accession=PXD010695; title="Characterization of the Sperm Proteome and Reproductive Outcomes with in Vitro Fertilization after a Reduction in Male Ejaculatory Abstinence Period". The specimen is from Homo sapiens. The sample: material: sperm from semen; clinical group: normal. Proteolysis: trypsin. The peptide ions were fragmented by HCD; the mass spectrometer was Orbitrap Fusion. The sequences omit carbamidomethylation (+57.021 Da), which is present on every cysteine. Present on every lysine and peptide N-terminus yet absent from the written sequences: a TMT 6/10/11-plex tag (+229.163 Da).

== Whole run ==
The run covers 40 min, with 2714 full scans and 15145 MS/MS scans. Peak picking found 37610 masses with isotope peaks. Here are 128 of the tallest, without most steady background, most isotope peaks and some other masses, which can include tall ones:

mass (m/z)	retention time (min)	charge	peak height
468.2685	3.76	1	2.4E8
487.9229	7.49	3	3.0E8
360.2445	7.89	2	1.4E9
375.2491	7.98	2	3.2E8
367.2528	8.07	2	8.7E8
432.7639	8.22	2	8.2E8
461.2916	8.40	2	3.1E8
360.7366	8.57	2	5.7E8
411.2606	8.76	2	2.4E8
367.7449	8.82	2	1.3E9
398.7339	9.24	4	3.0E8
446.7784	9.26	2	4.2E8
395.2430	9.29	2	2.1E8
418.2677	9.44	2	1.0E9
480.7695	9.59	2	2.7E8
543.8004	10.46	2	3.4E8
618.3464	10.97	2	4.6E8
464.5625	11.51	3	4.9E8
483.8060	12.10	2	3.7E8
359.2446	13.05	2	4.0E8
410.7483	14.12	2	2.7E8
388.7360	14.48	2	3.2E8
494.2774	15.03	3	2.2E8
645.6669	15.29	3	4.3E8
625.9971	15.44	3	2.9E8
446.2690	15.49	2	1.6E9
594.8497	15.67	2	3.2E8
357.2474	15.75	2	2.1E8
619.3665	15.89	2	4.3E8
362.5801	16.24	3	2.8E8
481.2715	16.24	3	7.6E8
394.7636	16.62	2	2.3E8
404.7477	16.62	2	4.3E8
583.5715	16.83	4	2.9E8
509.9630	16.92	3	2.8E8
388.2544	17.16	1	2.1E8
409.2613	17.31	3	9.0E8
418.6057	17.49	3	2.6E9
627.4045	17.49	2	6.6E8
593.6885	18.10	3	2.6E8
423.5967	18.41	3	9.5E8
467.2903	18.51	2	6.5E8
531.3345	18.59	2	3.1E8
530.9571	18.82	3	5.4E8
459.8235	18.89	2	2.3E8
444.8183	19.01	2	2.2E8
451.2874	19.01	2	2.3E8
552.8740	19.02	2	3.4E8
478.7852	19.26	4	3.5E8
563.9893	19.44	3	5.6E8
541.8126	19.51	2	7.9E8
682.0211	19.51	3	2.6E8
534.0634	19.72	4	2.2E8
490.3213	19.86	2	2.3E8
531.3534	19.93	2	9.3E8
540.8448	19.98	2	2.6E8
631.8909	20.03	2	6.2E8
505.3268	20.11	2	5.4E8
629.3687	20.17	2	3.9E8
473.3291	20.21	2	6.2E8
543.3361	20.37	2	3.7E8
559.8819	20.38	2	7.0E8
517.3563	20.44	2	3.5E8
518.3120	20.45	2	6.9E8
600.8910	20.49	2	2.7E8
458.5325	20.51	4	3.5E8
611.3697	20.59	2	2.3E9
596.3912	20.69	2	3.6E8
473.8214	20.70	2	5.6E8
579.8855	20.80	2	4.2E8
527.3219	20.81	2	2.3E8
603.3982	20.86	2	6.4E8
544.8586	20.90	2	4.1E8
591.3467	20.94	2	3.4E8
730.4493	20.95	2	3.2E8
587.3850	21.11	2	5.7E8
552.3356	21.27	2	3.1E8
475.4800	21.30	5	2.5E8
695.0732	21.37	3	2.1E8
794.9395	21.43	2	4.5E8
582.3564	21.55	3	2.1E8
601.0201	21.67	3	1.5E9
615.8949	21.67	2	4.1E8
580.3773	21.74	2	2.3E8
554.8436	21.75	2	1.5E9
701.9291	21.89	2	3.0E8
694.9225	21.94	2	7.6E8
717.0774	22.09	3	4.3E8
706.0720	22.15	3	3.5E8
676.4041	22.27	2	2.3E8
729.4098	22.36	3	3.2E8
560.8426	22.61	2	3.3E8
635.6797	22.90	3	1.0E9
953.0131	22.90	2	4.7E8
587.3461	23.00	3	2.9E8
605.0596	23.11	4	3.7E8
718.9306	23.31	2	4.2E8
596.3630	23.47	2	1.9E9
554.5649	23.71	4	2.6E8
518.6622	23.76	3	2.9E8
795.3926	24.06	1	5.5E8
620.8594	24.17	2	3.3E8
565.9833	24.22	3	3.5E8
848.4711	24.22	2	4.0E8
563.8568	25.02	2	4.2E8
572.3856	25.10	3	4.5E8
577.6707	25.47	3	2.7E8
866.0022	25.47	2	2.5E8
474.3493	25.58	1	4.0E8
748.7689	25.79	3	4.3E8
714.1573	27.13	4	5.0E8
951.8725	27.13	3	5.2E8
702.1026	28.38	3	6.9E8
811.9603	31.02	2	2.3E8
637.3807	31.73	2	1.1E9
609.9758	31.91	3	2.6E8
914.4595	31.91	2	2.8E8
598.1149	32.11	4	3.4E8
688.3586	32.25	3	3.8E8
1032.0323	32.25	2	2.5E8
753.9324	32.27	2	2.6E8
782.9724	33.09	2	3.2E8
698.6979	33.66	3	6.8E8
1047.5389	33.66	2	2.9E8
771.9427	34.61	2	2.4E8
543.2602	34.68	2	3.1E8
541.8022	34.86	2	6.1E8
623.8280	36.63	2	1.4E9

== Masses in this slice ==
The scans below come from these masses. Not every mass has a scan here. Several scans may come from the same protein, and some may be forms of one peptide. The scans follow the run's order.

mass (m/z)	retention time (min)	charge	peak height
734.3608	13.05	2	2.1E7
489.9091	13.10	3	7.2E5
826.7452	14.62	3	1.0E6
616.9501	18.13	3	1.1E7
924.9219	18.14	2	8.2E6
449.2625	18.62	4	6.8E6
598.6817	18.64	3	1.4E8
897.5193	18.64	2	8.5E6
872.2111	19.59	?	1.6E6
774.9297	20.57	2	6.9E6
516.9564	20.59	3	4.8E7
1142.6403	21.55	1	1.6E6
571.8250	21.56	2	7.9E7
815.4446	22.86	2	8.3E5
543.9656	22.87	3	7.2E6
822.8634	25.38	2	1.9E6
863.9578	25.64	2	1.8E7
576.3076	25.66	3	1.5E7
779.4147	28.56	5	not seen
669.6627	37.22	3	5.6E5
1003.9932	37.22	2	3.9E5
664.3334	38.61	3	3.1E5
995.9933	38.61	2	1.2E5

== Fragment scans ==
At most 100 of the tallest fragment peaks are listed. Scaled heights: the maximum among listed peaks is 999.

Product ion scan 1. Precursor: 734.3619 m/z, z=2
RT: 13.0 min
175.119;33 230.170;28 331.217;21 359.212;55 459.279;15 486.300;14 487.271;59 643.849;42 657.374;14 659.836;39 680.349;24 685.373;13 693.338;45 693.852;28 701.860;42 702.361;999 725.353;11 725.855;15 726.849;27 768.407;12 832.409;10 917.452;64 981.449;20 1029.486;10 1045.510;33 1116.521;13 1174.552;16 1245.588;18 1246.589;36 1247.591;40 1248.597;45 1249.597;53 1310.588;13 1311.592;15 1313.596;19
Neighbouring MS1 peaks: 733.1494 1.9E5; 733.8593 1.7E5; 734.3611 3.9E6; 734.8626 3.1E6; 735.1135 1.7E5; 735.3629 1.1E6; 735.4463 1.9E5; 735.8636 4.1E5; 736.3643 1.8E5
Sequence: EQPTM[+15.9949]CTSLR
Confidence: fairly confident, 90%
Protein: Sperm microtubule inner protein 6 (SPMIP6, Q8NCR6)
Peak identities:
* 175.119 = y1
* 230.170 = intact tag
* 331.217 = a1
* 359.212 = b1
* 459.279 = a2
* 487.271 = b2
* 657.374 = a4
* 685.373 = b4
* 702.361 = precursor-CH4SO++
* 725.353 = precursor-H2O++
* 725.855 = precursor-H2O++ isotope
* 768.407 = b5-CH4SO
* 832.409 = b5
* 917.452 = y8-CH4SO
* 981.449 = y8
* 1029.486 = b7-CH4SO
* 1045.510 = y9-CH4SO
* 1116.521 = b8-CH4SO

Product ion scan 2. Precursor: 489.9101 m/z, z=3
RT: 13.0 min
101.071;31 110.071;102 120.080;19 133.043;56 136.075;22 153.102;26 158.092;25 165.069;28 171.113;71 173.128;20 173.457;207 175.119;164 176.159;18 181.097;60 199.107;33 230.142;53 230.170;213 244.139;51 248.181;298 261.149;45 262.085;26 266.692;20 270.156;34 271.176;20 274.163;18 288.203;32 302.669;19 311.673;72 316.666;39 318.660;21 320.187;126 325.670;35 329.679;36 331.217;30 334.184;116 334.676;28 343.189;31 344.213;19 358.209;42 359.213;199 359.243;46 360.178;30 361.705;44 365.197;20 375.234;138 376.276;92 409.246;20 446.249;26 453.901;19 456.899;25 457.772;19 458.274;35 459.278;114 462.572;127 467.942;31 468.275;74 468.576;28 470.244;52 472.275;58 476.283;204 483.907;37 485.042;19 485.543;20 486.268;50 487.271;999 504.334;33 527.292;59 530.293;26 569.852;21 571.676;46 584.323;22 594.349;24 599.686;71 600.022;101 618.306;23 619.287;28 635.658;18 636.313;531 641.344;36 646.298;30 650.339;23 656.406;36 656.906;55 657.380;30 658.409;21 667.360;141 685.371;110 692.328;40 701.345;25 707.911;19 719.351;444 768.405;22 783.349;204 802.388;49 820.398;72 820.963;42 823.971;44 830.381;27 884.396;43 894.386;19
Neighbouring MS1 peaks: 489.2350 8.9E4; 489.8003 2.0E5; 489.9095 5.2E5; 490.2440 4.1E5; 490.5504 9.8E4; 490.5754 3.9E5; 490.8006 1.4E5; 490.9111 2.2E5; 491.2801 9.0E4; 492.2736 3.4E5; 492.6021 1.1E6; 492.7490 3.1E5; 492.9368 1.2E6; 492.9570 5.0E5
The same neutral mass as scan 1, at another charge and at about the same time. Recurring here: scan 1's b1, b2, b4 and y1.
Sequence: EQPTM[+15.9949]CTSLR
Confidence: confident, 99%
Protein: Sperm microtubule inner protein 6 (SPMIP6, Q8NCR6)
Peak identities:
* 101.071 = immonium Q
* 133.043 = immonium C(cam)
* 158.092 = y1-NH3
* 171.113 = internal-PT-CO
* 175.119 = y1
* 181.097 = internal-PT-H2O
* 199.107 = internal-PT
* 230.170 = intact tag
* 262.085 = internal-CT
* 271.176 = y2-NH3
* 288.203 = y2
* 318.660 = y5++
* 331.217 = a1
* 358.209 = y3-NH3
* 359.213 = b1
* 375.234 = y3
* 458.274 = y4-H2O
* 459.278 = a2
* 468.576 = precursor-CH4SO+++
* 470.244 = b2-NH3
* 476.283 = y4
* 483.907 = precursor-H2O+++
* 487.271 = b2
* 584.323 = b3
* 618.306 = y5-H2O
* 619.287 = y5-NH3
* 636.313 = y5
* 657.380 = a4
* 667.360 = b4-H2O
* 685.371 = b4
* 719.351 = y6-CH4SO
* 768.405 = b5-CH4SO
* 783.349 = y6
* 820.398 = y7-CH4SO
* 884.396 = y7

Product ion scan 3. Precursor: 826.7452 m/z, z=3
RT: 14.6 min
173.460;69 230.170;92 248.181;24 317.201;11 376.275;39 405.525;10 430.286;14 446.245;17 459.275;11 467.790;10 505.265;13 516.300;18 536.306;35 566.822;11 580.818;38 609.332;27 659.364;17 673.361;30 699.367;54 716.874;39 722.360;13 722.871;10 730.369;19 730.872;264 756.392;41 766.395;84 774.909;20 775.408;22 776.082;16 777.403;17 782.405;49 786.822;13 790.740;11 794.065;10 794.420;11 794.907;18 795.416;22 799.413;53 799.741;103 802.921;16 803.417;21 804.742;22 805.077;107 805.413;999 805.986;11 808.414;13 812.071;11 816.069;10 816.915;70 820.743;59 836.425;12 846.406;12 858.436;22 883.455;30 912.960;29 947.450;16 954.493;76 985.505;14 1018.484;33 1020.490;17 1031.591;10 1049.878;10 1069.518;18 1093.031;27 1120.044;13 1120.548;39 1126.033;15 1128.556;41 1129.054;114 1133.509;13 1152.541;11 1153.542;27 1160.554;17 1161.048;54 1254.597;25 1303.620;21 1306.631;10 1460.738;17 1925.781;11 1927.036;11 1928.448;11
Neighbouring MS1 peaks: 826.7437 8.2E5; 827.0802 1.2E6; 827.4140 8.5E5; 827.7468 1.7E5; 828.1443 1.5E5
Sequence: SENKNEGQDATM[+15.9949]YCK
Confidence: confident, 99%
Protein: Neuroplastin (NPTN, Q9Y639)
Peak identities:
* 230.170 = intact tag
* 317.201 = b1
* 376.275 = y1
* 446.245 = b2
* 459.275 = b4++
* 516.300 = b5++
* 536.306 = y2
* 580.818 = b6++
* 609.332 = b7++
* 673.361 = b8++
* 699.367 = y3
* 722.360 = b9-NH3++
* 730.872 = b9++
* 766.395 = b10++
* 782.405 = y4-CH4SO
* 805.413 = precursor-CH4SO+++
* 816.915 = b11++
* 820.743 = precursor-H2O+++
* 846.406 = y4
* 883.455 = y5-CH4SO
* 947.450 = y5
* 954.493 = y6-CH4SO
* 1018.484 = y6
* 1031.591 = b5
* 1069.518 = y7-CH4SO
* 1133.509 = y7
* 1254.597 = y9-CH4SO
* 1460.738 = b9

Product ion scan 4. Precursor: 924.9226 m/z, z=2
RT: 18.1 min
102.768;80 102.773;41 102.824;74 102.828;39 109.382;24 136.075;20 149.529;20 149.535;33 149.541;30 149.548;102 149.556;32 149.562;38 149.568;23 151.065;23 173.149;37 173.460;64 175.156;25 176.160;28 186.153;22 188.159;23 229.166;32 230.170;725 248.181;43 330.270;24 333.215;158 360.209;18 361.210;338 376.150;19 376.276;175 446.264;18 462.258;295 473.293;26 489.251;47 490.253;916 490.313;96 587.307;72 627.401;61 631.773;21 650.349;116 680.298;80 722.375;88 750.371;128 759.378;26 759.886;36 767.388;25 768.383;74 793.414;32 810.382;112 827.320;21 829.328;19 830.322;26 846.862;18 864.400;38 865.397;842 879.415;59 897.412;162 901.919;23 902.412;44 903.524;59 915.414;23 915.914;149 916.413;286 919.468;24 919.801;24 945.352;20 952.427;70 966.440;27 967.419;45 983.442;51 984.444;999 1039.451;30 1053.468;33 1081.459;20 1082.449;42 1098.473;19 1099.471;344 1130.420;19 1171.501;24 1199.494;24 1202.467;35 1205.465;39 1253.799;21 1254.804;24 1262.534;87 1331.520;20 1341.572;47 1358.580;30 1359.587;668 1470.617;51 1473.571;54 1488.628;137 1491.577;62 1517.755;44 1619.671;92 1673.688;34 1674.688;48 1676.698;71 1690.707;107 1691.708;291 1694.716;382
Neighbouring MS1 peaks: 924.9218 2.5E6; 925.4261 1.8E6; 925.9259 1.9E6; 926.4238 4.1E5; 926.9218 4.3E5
Sequence: MEPYN[+0.9840]SSCCNK
Confidence: confident, 99%
Protein: Sperm microtubule inner protein 6 (SPMIP6, Q8NCR6)
Peak identities:
* 136.075 = immonium Y
* 230.170 = intact tag
* 333.215 = a1
* 361.210 = b1
* 376.150 = internal-PYN[+0.9840]
* 376.276 = y1
* 462.258 = a2
* 473.293 = y2-NH3
* 490.253 = b2
* 587.307 = b3
* 631.773 = y8++
* 650.349 = y3
* 680.298 = y9++
* 722.375 = a4
* 750.371 = b4
* 810.382 = y4
* 865.397 = b5
* 897.412 = y5
* 915.914 = precursor-H2O++
* 916.413 = precursor-NH3++
* 952.427 = b6
* 966.440 = y6-H2O
* 967.419 = y6-NH3
* 984.444 = y6
* 1039.451 = b7
* 1081.459 = y7-H2O
* 1082.449 = y7-NH3
* 1099.471 = y7
* 1171.501 = a8
* 1199.494 = b8
* 1262.534 = y8
* 1341.572 = y9-H2O
* 1359.587 = y9
* 1470.617 = y10-H2O
* 1473.571 = b10
* 1488.628 = y10

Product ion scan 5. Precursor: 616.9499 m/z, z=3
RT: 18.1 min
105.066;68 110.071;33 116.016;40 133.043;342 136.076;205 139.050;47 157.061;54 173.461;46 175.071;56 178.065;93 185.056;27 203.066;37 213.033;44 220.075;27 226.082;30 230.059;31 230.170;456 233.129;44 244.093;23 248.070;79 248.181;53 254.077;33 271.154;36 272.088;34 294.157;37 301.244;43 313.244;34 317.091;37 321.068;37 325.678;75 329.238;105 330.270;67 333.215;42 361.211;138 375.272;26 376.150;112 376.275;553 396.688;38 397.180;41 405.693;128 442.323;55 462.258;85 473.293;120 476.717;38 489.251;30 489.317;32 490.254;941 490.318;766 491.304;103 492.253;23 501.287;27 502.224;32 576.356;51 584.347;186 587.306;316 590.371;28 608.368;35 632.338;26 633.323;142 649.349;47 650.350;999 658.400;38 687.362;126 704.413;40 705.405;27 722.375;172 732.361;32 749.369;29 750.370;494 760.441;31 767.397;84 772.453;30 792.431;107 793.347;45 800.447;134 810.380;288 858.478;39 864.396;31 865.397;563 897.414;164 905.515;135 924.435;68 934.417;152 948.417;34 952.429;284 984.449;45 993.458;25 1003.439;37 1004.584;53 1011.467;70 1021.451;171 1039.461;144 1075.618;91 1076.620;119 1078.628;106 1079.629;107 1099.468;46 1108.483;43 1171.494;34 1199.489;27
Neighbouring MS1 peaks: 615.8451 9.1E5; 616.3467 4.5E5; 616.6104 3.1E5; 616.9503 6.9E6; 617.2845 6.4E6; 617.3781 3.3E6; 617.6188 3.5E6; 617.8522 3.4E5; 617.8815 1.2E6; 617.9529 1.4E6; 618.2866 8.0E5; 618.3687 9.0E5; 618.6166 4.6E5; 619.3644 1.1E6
Same neutral mass as scan 4, in a different charge state and at about the same time. Shared peaks include scan 4's b7, b8, y1, y3, y4, y5, y6 and y7.
Sequence: MEPYN[+0.9840]SSCCNK
Confidence: confident, 99%
Protein: Sperm microtubule inner protein 6 (SPMIP6, Q8NCR6)
Peak identities:
* 133.043 = immonium C(cam)
* 136.076 = immonium Y
* 157.061 = internal-SS-H2O
* 175.071 = internal-SS
* 185.056 = internal-N[+0.9840]S-H2O
* 203.066 = internal-N[+0.9840]S
* 220.075 = internal-SC-CO
* 230.059 = internal-SC-H2O
* 230.170 = intact tag
* 248.070 = internal-SC
* 321.068 = internal-CC
* 325.678 = y3++
* 333.215 = a1
* 361.211 = b1
* 376.150 = internal-PYN[+0.9840]
* 376.275 = y1
* 397.180 = y4-NH3++
* 405.693 = y4++
* 462.258 = a2
* 473.293 = y2-NH3
* 490.254 = b2
* 490.318 = y2
* 587.306 = b3
* 632.338 = y3-H2O
* 633.323 = y3-NH3
* 650.350 = y3
* 722.375 = a4
* 732.361 = b4-H2O
* 750.370 = b4
* 793.347 = y4-NH3
* 810.380 = y4
* 865.397 = b5
* 897.414 = y5
* 924.435 = a6
* 934.417 = b6-H2O
* 952.429 = b6
* 984.449 = y6
* 1011.467 = a7
* 1021.451 = b7-H2O
* 1039.461 = b7
* 1099.468 = y7
* 1171.494 = a8
* 1199.489 = b8

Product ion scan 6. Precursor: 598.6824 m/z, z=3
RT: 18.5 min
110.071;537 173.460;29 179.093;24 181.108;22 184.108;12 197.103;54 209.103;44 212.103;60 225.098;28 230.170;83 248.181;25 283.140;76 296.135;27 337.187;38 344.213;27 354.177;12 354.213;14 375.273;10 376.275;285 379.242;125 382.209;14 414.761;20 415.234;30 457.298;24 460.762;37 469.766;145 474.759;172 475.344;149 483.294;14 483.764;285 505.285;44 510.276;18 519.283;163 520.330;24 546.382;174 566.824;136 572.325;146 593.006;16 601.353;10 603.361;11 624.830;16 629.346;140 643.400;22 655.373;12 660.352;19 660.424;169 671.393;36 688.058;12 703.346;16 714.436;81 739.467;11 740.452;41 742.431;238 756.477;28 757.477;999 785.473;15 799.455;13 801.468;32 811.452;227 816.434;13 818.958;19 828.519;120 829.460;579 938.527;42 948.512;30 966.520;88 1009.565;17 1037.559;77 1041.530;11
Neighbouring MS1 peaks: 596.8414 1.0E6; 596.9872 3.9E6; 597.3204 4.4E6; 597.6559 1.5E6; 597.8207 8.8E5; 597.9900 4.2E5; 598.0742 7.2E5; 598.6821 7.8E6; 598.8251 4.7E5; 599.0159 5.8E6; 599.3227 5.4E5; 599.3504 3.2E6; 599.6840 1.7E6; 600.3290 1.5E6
Sequence: NLDGISHAPNAVK
Confidence: confident, 99%
Protein: Gamma-glutamyl hydrolase (GGH, Q92820)
Peak identities:
* 110.071 = immonium H
* 181.108 = internal-HA-CO
* 184.108 = internal-PN-CO
* 197.103 = internal-SH-CO
* 209.103 = internal-HA
* 212.103 = internal-PN
* 225.098 = internal-SH
* 230.170 = intact tag
* 283.140 = internal-APN
* 296.135 = internal-SHA
* 344.213 = b1
* 354.177 = internal-APNA
* 376.275 = y1
* 379.242 = y5++
* 382.209 = internal-PNAV
* 414.761 = y6++
* 457.298 = b2
* 474.759 = b7-H2O++
* 475.344 = y2
* 483.294 = y7++
* 483.764 = b7++
* 510.276 = b8-H2O++
* 519.283 = b8++
* 546.382 = y3
* 572.325 = b3
* 593.006 = precursor-NH3+++
* 601.353 = a4
* 624.830 = b10++
* 629.346 = b4
* 643.400 = y4-NH3
* 660.352 = b11++
* 660.424 = y4
* 714.436 = a5
* 740.452 = y5-NH3
* 742.431 = b5
* 757.477 = y5
* 801.468 = a6
* 811.452 = b6-H2O
* 828.519 = y6
* 829.460 = b6
* 938.527 = a7
* 948.512 = b7-H2O
* 966.520 = b7
* 1009.565 = a8
* 1037.559 = b8

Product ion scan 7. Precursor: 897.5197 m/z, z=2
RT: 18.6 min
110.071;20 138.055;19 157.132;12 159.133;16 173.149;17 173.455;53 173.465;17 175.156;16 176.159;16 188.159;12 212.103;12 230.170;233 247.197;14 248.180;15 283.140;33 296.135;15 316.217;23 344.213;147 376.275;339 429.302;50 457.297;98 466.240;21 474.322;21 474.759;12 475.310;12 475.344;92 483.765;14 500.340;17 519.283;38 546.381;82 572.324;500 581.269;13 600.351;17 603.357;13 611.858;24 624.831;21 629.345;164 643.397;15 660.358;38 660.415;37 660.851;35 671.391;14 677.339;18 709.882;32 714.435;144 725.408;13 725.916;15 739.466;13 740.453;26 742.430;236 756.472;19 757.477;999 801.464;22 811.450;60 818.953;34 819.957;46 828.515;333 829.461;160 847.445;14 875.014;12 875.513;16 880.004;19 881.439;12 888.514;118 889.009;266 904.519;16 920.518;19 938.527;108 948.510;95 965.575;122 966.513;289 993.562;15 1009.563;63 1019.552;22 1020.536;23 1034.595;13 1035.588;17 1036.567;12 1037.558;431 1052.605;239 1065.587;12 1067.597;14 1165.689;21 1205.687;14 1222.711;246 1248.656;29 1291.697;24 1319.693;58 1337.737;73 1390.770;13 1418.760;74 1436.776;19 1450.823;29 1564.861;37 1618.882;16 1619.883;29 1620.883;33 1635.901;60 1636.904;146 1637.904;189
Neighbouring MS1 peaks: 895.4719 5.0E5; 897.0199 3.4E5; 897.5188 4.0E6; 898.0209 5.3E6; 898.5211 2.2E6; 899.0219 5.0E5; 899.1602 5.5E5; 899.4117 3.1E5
Same neutral mass as scan 6, in a different charge state and at about the same time. Recurring here: scan 6's b8, b8++, b10++, y1, y2, y3, y5 and y6.
Sequence: NLDGISHAPNAVK
Confidence: confident, 99%
Protein: Gamma-glutamyl hydrolase (GGH, Q92820)
Peak identities:
* 110.071 = immonium H
* 212.103 = internal-PN
* 230.170 = intact tag
* 283.140 = internal-APN
* 296.135 = internal-SHA
* 316.217 = a1
* 344.213 = b1
* 376.275 = y1
* 429.302 = a2
* 457.297 = b2
* 474.759 = b7-H2O++
* 475.344 = y2
* 483.765 = b7++
* 519.283 = b8++
* 546.381 = y3
* 572.324 = b3
* 611.858 = y10++
* 624.831 = b10++
* 629.345 = b4
* 643.397 = y4-NH3
* 709.882 = b12++
* 714.435 = a5
* 725.408 = b5-NH3
* 725.916 = y12++
* 740.453 = y5-NH3
* 742.430 = b5
* 757.477 = y5
* 801.464 = a6
* 811.450 = b6-H2O
* 828.515 = y6
* 829.461 = b6
* 888.514 = precursor-H2O++
* 889.009 = precursor-NH3++
* 938.527 = a7
* 948.510 = b7-H2O
* 965.575 = y7
* 966.513 = b7
* 1009.563 = a8
* 1019.552 = b8-H2O
* 1020.536 = b8-NH3
* 1034.595 = y8-H2O
* 1035.588 = y8-NH3
* 1037.558 = b8
* 1052.605 = y8
* 1165.689 = y9
* 1205.687 = y10-NH3
* 1222.711 = y10
* 1248.656 = b10
* 1291.697 = a11
* 1319.693 = b11
* 1337.737 = y11
* 1390.770 = a12
* 1418.760 = b12
* 1450.823 = y12

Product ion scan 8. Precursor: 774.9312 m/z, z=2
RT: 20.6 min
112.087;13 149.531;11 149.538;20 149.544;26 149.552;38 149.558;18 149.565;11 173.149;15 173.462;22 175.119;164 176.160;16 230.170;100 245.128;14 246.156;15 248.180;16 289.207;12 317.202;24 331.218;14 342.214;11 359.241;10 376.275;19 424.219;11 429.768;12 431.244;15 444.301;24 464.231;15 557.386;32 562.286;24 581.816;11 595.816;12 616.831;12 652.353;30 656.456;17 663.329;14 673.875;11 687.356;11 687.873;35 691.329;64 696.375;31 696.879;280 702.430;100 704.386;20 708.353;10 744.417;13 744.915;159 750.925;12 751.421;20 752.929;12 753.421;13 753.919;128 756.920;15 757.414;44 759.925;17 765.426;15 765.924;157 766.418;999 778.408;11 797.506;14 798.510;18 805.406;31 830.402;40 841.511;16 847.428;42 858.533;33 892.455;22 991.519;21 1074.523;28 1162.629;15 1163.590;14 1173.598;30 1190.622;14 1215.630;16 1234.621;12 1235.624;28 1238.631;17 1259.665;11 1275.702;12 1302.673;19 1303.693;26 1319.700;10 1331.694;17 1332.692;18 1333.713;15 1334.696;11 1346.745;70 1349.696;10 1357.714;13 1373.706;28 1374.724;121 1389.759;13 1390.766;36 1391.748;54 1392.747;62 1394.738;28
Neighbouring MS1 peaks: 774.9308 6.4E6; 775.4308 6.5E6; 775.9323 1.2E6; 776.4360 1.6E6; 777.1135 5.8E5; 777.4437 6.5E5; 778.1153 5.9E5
Sequence: SGGMERPFVLAR
Confidence: confident, 99%
Protein: Neutral alpha-glucosidase AB (GANAB, Q14697)
Peak identities:
* 112.087 = immonium R-NH3
* 175.119 = y1
* 230.170 = intact tag
* 245.128 = internal-PF
* 246.156 = y2
* 289.207 = a1
* 317.202 = b1
* 342.214 = y3-NH3
* 359.241 = y3
* 424.219 = b6++
* 429.768 = y7++
* 431.244 = b3
* 464.231 = b7-NH3++
* 562.286 = b4
* 595.816 = b9++
* 616.831 = y11++
* 652.353 = b10++
* 663.329 = a5
* 687.873 = b11++
* 691.329 = b5
* 702.430 = y6
* 765.924 = precursor-H2O++
* 766.418 = precursor-NH3++
* 830.402 = b6-NH3
* 841.511 = y7-NH3
* 847.428 = b6
* 858.533 = y7
* 1074.523 = b8-NH3
* 1162.629 = a9
* 1173.598 = b9-NH3
* 1190.622 = b9
* 1215.630 = y11-NH3
* 1275.702 = a10
* 1303.693 = b10
* 1346.745 = a11
* 1357.714 = b11-NH3
* 1374.724 = b11
Probably mixed in: TLLVNCQNK, 2+, precursor 774.45. Ions: y1 376.275, b2 444.301, b3 557.386, b4 656.456, y4 778.408, y5 892.455, y6 991.519

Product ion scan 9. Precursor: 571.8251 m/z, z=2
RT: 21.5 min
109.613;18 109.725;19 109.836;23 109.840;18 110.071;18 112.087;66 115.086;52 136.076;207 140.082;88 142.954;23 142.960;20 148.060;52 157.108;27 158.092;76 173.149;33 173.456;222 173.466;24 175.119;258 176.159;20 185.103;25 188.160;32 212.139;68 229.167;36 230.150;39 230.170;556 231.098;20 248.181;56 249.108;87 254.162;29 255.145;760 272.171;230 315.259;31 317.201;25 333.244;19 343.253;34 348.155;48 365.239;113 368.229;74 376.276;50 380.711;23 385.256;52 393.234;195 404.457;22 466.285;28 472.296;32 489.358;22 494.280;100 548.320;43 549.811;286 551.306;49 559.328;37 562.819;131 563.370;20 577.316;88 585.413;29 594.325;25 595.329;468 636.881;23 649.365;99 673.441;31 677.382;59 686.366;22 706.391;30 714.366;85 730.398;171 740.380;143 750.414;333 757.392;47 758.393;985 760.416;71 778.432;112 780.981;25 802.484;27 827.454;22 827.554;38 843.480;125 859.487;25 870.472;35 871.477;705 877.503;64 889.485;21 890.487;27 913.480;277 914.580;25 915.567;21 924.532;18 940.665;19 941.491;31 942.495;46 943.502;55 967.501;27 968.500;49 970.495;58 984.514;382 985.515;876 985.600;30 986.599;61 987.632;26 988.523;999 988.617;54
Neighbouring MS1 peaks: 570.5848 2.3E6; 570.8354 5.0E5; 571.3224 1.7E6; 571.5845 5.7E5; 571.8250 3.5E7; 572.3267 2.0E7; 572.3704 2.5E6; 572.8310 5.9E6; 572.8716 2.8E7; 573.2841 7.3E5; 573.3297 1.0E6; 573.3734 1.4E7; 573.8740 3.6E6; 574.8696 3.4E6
Sequence: YTTYLPR
Confidence: confident, 99%
Protein: Sperm microtubule inner protein 6 (SPMIP6, Q8NCR6)
Peak identities:
* 112.087 = immonium R-NH3
* 136.076 = immonium Y
* 157.108 = y1-H2O
* 158.092 = y1-NH3
* 175.119 = y1
* 230.170 = intact tag
* 254.162 = y2-H2O
* 255.145 = y2-NH3
* 272.171 = y2
* 365.239 = a1
* 368.229 = y3-NH3
* 385.256 = y3
* 393.234 = b1
* 466.285 = a2
* 494.280 = b2
* 548.320 = y4
* 562.819 = precursor-H2O++
* 577.316 = b3-H2O
* 595.329 = b3
* 649.365 = y5
* 730.398 = a4
* 740.380 = b4-H2O
* 750.414 = y6
* 758.393 = b4
* 843.480 = a5
* 871.477 = b5

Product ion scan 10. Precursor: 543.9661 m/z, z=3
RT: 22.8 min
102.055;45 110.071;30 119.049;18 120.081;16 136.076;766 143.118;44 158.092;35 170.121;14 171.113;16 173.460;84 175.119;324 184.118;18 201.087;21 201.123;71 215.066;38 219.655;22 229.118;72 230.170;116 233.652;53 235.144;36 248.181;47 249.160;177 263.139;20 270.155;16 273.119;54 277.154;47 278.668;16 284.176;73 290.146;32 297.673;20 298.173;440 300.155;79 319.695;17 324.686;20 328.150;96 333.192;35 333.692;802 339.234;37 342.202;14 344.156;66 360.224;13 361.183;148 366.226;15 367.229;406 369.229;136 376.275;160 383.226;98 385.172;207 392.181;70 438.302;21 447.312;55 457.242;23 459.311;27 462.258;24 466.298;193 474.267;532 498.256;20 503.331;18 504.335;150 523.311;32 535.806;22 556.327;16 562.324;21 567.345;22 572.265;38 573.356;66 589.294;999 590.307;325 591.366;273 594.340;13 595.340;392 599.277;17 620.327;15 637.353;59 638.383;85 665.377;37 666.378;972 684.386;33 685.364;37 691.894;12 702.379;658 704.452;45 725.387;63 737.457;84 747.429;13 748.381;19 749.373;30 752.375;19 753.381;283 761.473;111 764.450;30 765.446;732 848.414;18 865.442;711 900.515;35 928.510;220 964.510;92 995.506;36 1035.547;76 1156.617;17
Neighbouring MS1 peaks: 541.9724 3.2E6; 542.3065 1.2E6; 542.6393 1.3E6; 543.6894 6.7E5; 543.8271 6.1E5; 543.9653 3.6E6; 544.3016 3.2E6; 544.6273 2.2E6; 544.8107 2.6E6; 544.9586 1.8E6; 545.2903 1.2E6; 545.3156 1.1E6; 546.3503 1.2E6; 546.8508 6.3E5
Sequence: HVEAVYIDIADR
Confidence: confident, 99%
Protein: Phosphatidylinositol transfer protein alpha isoform (PITPNA, Q00169)
Peak identities:
* 102.055 = immonium E
* 110.071 = immonium H
* 136.076 = immonium Y
* 143.118 = internal-AV-CO
* 158.092 = y1-NH3
* 171.113 = internal-AV
* 175.119 = y1
* 184.118 = b1++
* 201.087 = internal-EA
* 201.123 = internal-VE-CO
* 229.118 = internal-VE
* 230.170 = intact tag
* 233.652 = b2++
* 235.144 = internal-VY-CO
* 249.160 = internal-YI-CO
* 263.139 = internal-VY
* 273.119 = y2-NH3
* 277.154 = internal-YI
* 290.146 = y2
* 298.173 = b3++
* 300.155 = internal-VEA
* 324.686 = b4-H2O++
* 333.692 = b4++
* 339.234 = a1
* 342.202 = internal-IDI
* 344.156 = y3-NH3
* 361.183 = y3
* 367.229 = b1
* 383.226 = b5++
* 392.181 = internal-YID
* 438.302 = a2
* 457.242 = y4-NH3
* 466.298 = b2
* 474.267 = y4
* 567.345 = a3
* 572.265 = y5-NH3
* 589.294 = y5
* 595.340 = b3
* 638.383 = a4
* 666.378 = b4
* 702.379 = y6
* 747.429 = b5-H2O
* 765.446 = b5
* 848.414 = y7-NH3
* 865.442 = y7
* 900.515 = a6
* 928.510 = b6
* 964.510 = y8
* 1035.547 = y9
* 1156.617 = b8

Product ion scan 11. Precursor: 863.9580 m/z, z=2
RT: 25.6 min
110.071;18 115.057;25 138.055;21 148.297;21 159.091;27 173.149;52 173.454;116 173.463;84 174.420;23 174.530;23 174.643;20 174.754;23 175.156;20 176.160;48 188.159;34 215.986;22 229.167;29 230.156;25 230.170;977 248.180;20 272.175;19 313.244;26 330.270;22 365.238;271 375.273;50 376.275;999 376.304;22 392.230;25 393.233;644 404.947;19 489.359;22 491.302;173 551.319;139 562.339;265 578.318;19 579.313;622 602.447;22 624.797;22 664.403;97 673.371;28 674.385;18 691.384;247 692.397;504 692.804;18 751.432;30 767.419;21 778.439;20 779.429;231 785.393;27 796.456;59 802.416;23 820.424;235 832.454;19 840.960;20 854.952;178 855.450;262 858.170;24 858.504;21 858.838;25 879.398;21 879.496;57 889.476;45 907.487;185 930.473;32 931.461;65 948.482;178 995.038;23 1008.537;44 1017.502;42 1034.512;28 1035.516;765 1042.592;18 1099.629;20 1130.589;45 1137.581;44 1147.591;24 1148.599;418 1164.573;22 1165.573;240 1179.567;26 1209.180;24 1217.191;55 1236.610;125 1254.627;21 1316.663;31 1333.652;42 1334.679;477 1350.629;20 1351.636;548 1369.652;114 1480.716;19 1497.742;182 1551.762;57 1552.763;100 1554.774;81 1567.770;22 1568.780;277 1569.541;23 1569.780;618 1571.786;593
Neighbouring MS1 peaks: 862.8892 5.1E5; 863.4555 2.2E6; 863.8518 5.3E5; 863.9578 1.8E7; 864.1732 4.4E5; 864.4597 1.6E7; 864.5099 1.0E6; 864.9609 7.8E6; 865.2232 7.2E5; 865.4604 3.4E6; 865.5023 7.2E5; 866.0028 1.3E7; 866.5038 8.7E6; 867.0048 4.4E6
Sequence: YWLSQEEADK
Confidence: confident, 99%
Protein: Sperm microtubule inner protein 6 (SPMIP6, Q8NCR6)
Peak identities:
* 159.091 = immonium W
* 230.170 = intact tag
* 365.238 = a1
* 376.275 = y1
* 393.233 = b1
* 491.302 = y2
* 551.319 = a2
* 562.339 = y3
* 579.313 = b2
* 664.403 = a3
* 673.371 = y4-H2O
* 674.385 = b3-H2O
* 691.384 = y4
* 692.397 = b3
* 751.432 = a4
* 779.429 = b4
* 802.416 = y5-H2O
* 820.424 = y5
* 854.952 = precursor-H2O++
* 855.450 = precursor-NH3++
* 879.496 = a5
* 889.476 = b5-H2O
* 907.487 = b5
* 930.473 = y6-H2O
* 931.461 = y6-NH3
* 948.482 = y6
* 1017.502 = y7-H2O
* 1035.516 = y7
* 1130.589 = y8-H2O
* 1137.581 = a7
* 1148.599 = y8
* 1165.573 = b7
* 1236.610 = b8
* 1316.663 = y9-H2O
* 1334.679 = y9
* 1351.636 = b9

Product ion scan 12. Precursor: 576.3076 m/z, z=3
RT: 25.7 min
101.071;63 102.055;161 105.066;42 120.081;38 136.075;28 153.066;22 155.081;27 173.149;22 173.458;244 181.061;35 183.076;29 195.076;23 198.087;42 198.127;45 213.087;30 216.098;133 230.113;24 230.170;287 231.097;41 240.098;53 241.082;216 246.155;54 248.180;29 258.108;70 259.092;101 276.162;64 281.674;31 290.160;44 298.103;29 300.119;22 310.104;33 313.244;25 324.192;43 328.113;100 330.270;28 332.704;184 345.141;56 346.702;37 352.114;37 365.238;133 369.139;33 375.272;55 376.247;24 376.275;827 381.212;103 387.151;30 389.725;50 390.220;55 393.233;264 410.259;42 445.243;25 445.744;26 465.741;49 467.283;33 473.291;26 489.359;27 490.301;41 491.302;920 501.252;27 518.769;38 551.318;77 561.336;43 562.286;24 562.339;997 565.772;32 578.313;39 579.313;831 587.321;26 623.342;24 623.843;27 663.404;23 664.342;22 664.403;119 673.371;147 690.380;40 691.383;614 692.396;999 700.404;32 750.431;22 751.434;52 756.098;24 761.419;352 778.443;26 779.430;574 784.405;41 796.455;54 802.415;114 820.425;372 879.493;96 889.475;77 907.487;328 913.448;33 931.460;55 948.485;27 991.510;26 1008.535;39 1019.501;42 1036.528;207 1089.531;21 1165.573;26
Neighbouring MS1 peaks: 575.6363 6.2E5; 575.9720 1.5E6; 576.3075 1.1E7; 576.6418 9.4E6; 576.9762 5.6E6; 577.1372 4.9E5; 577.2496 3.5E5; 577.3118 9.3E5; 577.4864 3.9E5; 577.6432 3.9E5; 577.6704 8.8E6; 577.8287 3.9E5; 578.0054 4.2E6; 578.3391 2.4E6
The same neutral mass as scan 11, in a different charge state and at about the same time. Recurring here: that scan's b5, b7, y1, y2, y3, y4, y5 and y6.
Sequence: YWLSQEEADK
Confidence: confident, 99%
Protein: Sperm microtubule inner protein 6 (SPMIP6, Q8NCR6)
Peak identities:
* 101.071 = immonium Q
* 102.055 = immonium E
* 136.075 = immonium Y
* 198.087 = internal-SQ-H2O
* 216.098 = internal-SQ
* 230.113 = internal-QE-CO
* 230.170 = intact tag
* 231.097 = internal-EE-CO
* 240.098 = internal-QE-H2O
* 241.082 = internal-EE-H2O
* 246.155 = y2++
* 258.108 = internal-QE
* 259.092 = internal-EE
* 281.674 = y3++
* 345.141 = internal-SQE
* 365.238 = a1
* 369.139 = internal-QEE-H2O
* 376.275 = y1
* 387.151 = internal-QEE
* 393.233 = b1
* 465.741 = y6-H2O++
* 473.291 = y2-H2O
* 491.302 = y2
* 551.318 = a2
* 562.339 = y3
* 579.313 = b2
* 664.403 = a3
* 673.371 = y4-H2O
* 691.383 = y4
* 692.396 = b3
* 751.434 = a4
* 761.419 = b4-H2O
* 779.430 = b4
* 802.415 = y5-H2O
* 820.425 = y5
* 879.493 = a5
* 889.475 = b5-H2O
* 907.487 = b5
* 931.460 = y6-NH3
* 948.485 = y6
* 1008.535 = a6
* 1019.501 = b6-NH3
* 1036.528 = b6
* 1165.573 = b7

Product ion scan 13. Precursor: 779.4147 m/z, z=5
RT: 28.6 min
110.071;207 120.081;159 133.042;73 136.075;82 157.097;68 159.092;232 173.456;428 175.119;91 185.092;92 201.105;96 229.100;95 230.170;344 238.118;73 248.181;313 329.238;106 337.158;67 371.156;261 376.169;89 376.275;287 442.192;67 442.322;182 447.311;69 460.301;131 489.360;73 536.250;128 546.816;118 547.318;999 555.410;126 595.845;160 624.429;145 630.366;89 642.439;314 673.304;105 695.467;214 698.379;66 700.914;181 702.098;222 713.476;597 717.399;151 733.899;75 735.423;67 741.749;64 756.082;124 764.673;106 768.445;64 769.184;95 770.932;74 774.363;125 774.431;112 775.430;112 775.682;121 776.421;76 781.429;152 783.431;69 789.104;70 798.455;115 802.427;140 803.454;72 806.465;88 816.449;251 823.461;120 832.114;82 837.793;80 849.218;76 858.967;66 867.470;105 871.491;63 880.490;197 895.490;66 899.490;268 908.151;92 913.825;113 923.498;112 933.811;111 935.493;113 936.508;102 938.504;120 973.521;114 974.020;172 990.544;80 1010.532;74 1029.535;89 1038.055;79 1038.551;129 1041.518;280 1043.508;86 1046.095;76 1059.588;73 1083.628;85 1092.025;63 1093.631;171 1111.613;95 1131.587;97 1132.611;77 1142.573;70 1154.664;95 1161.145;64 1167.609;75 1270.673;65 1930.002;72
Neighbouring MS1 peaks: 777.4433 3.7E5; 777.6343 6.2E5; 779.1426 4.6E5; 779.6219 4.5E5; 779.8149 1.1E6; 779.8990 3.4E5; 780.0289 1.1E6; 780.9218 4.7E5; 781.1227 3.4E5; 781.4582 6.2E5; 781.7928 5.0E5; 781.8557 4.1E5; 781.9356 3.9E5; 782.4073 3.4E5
Sequence: EVYKDPPLCAWEAN[+0.9840]KFLTPGLTHTMER selected as M+1
Confidence: fairly confident, 90%
Protein: Sperm microtubule inner protein 6 (SPMIP6, Q8NCR6)
Peak identities:
* 110.071 = immonium H
* 120.081 = immonium F
* 133.042 = immonium C(cam)
* 136.075 = immonium Y
* 159.092 = immonium W
* 175.119 = y1
* 230.170 = intact tag
* 337.158 = y5++
* 536.250 = y4
* 547.318 = b5++
* 595.845 = b6++
* 673.304 = y5
* 700.914 = b8++
* 735.423 = internal-VYKD
* 774.363 = y6
* 816.449 = b10++
* 871.491 = y13-H2O++
* 880.490 = y13++
* 933.811 = y22+++
* 973.521 = y15++
* 974.020 = b12++
* 1029.535 = y16-NH3++
* 1038.055 = y16++
* 1038.551 = y16++ isotope
* 1041.518 = y9
* 1093.631 = b5
* 1142.573 = y10
* 1930.002 = b12-NH3

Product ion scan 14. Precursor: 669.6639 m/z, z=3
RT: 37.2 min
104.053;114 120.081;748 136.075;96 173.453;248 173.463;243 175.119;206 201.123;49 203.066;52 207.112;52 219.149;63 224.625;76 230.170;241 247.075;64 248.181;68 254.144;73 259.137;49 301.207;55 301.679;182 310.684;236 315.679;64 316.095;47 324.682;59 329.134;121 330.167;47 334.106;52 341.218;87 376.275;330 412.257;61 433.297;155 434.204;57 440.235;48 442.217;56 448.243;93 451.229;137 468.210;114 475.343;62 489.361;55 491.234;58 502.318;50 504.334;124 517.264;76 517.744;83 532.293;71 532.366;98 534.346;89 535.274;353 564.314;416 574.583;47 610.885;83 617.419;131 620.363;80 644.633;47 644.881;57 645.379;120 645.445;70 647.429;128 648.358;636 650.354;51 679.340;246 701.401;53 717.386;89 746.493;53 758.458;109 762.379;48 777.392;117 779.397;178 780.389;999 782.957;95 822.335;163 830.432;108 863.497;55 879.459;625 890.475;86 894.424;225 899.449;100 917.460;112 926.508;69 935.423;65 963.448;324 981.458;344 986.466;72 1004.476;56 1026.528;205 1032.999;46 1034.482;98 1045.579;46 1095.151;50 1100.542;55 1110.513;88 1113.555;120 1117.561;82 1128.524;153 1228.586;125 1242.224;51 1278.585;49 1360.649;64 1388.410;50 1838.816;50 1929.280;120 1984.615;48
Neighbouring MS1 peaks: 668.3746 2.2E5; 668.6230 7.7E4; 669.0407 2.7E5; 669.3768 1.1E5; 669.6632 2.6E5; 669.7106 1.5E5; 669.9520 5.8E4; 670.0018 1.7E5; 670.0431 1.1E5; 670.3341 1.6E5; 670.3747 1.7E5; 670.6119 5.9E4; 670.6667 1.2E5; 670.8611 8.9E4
Sequence: AM[+15.9949]SIMN[+0.9840]SFVTDIFER
Confidence: confident, 99%
Protein: Histone H2B type 1-A (H2BC1, Q96A08)
Peak identities:
* 104.053 = immonium M
* 120.081 = immonium F
* 175.119 = y1
* 201.123 = internal-SI
* 203.066 = internal-N[+0.9840]S
* 230.170 = intact tag
* 247.075 = internal-MN[+0.9840]
* 301.207 = b1
* 316.095 = internal-MN[+0.9840]S-H2O
* 330.167 = internal-TDI
* 334.106 = internal-MN[+0.9840]S
* 434.204 = y3-NH3
* 440.235 = y7++
* 448.243 = b2
* 451.229 = y3
* 517.264 = b3-H2O
* 535.274 = b3
* 564.314 = y4
* 620.363 = a4
* 648.358 = b4
* 679.340 = y5
* 762.379 = y6-H2O
* 779.397 = b5
* 780.389 = y6
* 830.432 = b6-CH4SO
* 879.459 = y7
* 894.424 = b6
* 917.460 = b7-CH4SO
* 963.448 = b7-H2O
* 981.458 = b7
* 1026.528 = y8
* 1110.513 = b8-H2O
* 1113.555 = y9
* 1128.524 = b8
* 1228.586 = y10

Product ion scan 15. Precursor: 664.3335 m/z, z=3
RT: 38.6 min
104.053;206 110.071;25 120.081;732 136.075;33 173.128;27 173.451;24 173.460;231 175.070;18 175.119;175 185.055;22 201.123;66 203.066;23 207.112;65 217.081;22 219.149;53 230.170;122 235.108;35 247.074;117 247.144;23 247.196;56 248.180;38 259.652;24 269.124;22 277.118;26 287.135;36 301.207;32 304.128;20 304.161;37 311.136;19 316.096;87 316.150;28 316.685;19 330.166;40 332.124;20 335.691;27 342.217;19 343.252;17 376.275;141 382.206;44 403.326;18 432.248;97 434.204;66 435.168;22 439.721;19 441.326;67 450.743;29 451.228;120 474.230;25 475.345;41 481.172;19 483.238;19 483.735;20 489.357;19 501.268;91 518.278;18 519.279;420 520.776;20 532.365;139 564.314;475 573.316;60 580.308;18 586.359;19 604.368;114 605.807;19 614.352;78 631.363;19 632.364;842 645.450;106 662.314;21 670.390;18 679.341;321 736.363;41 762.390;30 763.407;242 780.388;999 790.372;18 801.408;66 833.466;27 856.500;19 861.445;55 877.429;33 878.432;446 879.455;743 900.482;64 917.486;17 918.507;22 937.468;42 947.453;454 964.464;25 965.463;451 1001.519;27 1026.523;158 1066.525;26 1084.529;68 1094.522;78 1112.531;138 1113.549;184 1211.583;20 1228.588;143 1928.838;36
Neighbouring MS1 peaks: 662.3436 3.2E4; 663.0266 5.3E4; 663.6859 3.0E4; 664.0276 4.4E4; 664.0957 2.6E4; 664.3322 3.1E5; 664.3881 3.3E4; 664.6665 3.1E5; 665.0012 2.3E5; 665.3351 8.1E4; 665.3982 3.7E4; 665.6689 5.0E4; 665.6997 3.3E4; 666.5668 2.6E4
Relative to scan 14, this peptide measures about 15.99 Da lighter. Recurring here: that scan's y3, y4, y5, y6, y7, y8, y9 and y10. Shifted by that mass: scan 14's b2 to 432.248, b3 to 519.279, b4 to 632.364, b5 to 763.407, b6 to 878.432.
Sequence: AMSIMN[+0.9840]SFVTDIFER
Confidence: confident, 99%
Protein: Histone H2B type 1-A (H2BC1, Q96A08)
Peak identities:
* 104.053 = immonium M
* 120.081 = immonium F
* 173.128 = internal-SI-CO
* 175.070 = internal-N[+0.9840]S-CO
* 175.119 = y1
* 185.055 = internal-N[+0.9840]S-H2O
* 201.123 = internal-SI
* 203.066 = internal-N[+0.9840]S
* 207.112 = internal-SF-CO
* 217.081 = internal-TD
* 219.149 = internal-FV-CO
* 230.170 = intact tag
* 235.108 = internal-SF
* 247.074 = internal-MN[+0.9840]
* 247.144 = internal-FV
* 277.118 = internal-FE
* 287.135 = y2-NH3
* 301.207 = b1
* 304.161 = y2
* 316.150 = internal-VTD
* 330.166 = internal-TDI
* 432.248 = b2
* 434.204 = y3-NH3
* 451.228 = y3
* 481.172 = internal-MN[+0.9840]SF
* 501.268 = b3-H2O
* 519.279 = b3
* 564.314 = y4
* 604.368 = a4
* 614.352 = b4-H2O
* 632.364 = b4
* 662.314 = y5-NH3
* 679.341 = y5
* 763.407 = b5
* 780.388 = y6
* 861.445 = y7-H2O
* 878.432 = b6
* 879.455 = y7
* 937.468 = a7
* 947.453 = b7-H2O
* 965.463 = b7
* 1026.523 = y8
* 1084.529 = a8
* 1094.522 = b8-H2O
* 1112.531 = b8
* 1113.549 = y9
* 1228.588 = y10

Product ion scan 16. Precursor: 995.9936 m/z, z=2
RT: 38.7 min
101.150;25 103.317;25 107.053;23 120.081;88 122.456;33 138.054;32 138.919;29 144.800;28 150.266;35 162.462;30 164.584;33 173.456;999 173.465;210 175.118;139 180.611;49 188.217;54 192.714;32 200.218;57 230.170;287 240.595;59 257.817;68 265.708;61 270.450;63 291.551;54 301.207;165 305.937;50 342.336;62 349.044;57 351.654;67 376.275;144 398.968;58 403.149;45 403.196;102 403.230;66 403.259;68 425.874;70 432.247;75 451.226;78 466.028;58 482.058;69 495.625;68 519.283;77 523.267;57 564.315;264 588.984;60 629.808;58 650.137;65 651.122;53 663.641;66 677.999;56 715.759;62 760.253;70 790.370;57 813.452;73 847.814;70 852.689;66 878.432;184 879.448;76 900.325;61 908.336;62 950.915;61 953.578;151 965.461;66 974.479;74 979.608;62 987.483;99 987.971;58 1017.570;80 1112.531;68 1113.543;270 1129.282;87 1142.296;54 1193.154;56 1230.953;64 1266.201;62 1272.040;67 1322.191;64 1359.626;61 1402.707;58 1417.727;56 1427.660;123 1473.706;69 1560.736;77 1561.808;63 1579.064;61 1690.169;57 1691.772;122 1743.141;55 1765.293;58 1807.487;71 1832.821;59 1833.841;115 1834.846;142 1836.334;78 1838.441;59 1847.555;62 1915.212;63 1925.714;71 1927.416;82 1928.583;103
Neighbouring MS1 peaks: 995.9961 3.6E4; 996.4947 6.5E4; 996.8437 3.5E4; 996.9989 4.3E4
The same neutral mass as scan 15, at another charge and at about the same time. Recurring here: that scan's b6, b7, b8, y1, y3, y4, y7 and y9.
Sequence: AMSIMN[+0.9840]SFVTDIFER
Confidence: confident, 99%
Protein: Histone H2B type 1-A (H2BC1, Q96A08)
Peak identities:
* 120.081 = immonium F
* 175.118 = y1
* 230.170 = intact tag
* 301.207 = b1
* 432.247 = b2
* 451.226 = y3
* 519.283 = b3
* 564.315 = y4
* 878.432 = b6
* 879.448 = y7
* 965.461 = b7
* 987.483 = precursor-NH3++
* 1112.531 = b8
* 1113.543 = y9
* 1359.626 = y11
* 1427.660 = b11

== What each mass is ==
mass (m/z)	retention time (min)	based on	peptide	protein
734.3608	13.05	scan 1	EQPTM[+15.9949]CTSLR	SPMIP6
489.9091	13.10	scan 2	EQPTM[+15.9949]CTSLR	SPMIP6
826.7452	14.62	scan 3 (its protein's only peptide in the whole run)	SENKNEGQDATM[+15.9949]YCK	NPTN (rests on one peptide)
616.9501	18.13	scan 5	MEPYN[+0.9840]SSCCNK	SPMIP6
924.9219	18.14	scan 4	MEPYN[+0.9840]SSCCNK	SPMIP6
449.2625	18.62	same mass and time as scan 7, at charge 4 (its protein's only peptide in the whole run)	NLDGISHAPNAVK	GGH (rests on one peptide)
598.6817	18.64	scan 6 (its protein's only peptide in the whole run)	NLDGISHAPNAVK	GGH (rests on one peptide)
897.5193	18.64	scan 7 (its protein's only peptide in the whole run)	NLDGISHAPNAVK	GGH (rests on one peptide)
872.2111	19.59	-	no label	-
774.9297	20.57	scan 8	SGGMERPFVLAR	GANAB
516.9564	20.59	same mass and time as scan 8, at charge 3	SGGMERPFVLAR	GANAB
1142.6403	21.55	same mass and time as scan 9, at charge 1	YTTYLPR	SPMIP6
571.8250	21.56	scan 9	YTTYLPR	SPMIP6
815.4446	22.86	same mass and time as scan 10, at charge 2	HVEAVYIDIADR	PITPNA
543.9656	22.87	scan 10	HVEAVYIDIADR	PITPNA
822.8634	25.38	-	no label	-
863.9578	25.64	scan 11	YWLSQEEADK	SPMIP6
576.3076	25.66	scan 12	YWLSQEEADK	SPMIP6
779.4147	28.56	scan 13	EVYKDPPLCAWEAN[+0.9840]KFLTPGLTHTMER selected as M+1	SPMIP6
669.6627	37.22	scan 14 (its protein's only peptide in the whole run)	AM[+15.9949]SIMN[+0.9840]SFVTDIFER	H2BC1 (rests on one peptide)
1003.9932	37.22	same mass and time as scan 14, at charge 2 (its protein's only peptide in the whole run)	AM[+15.9949]SIMN[+0.9840]SFVTDIFER	H2BC1 (rests on one peptide)
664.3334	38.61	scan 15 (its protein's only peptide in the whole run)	AMSIMN[+0.9840]SFVTDIFER	H2BC1 (rests on one peptide)
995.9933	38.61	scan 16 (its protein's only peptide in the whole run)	AMSIMN[+0.9840]SFVTDIFER	H2BC1 (rests on one peptide)

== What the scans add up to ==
- Scans 1, 2, 4, 5, 9, 11, 12 and 13: 5 peptides of Sperm microtubule inner protein 6 (SPMIP6, Q8NCR6). These scans cover residues 27-53, 87-96, 112-129 and 231-240 of its 262 residues.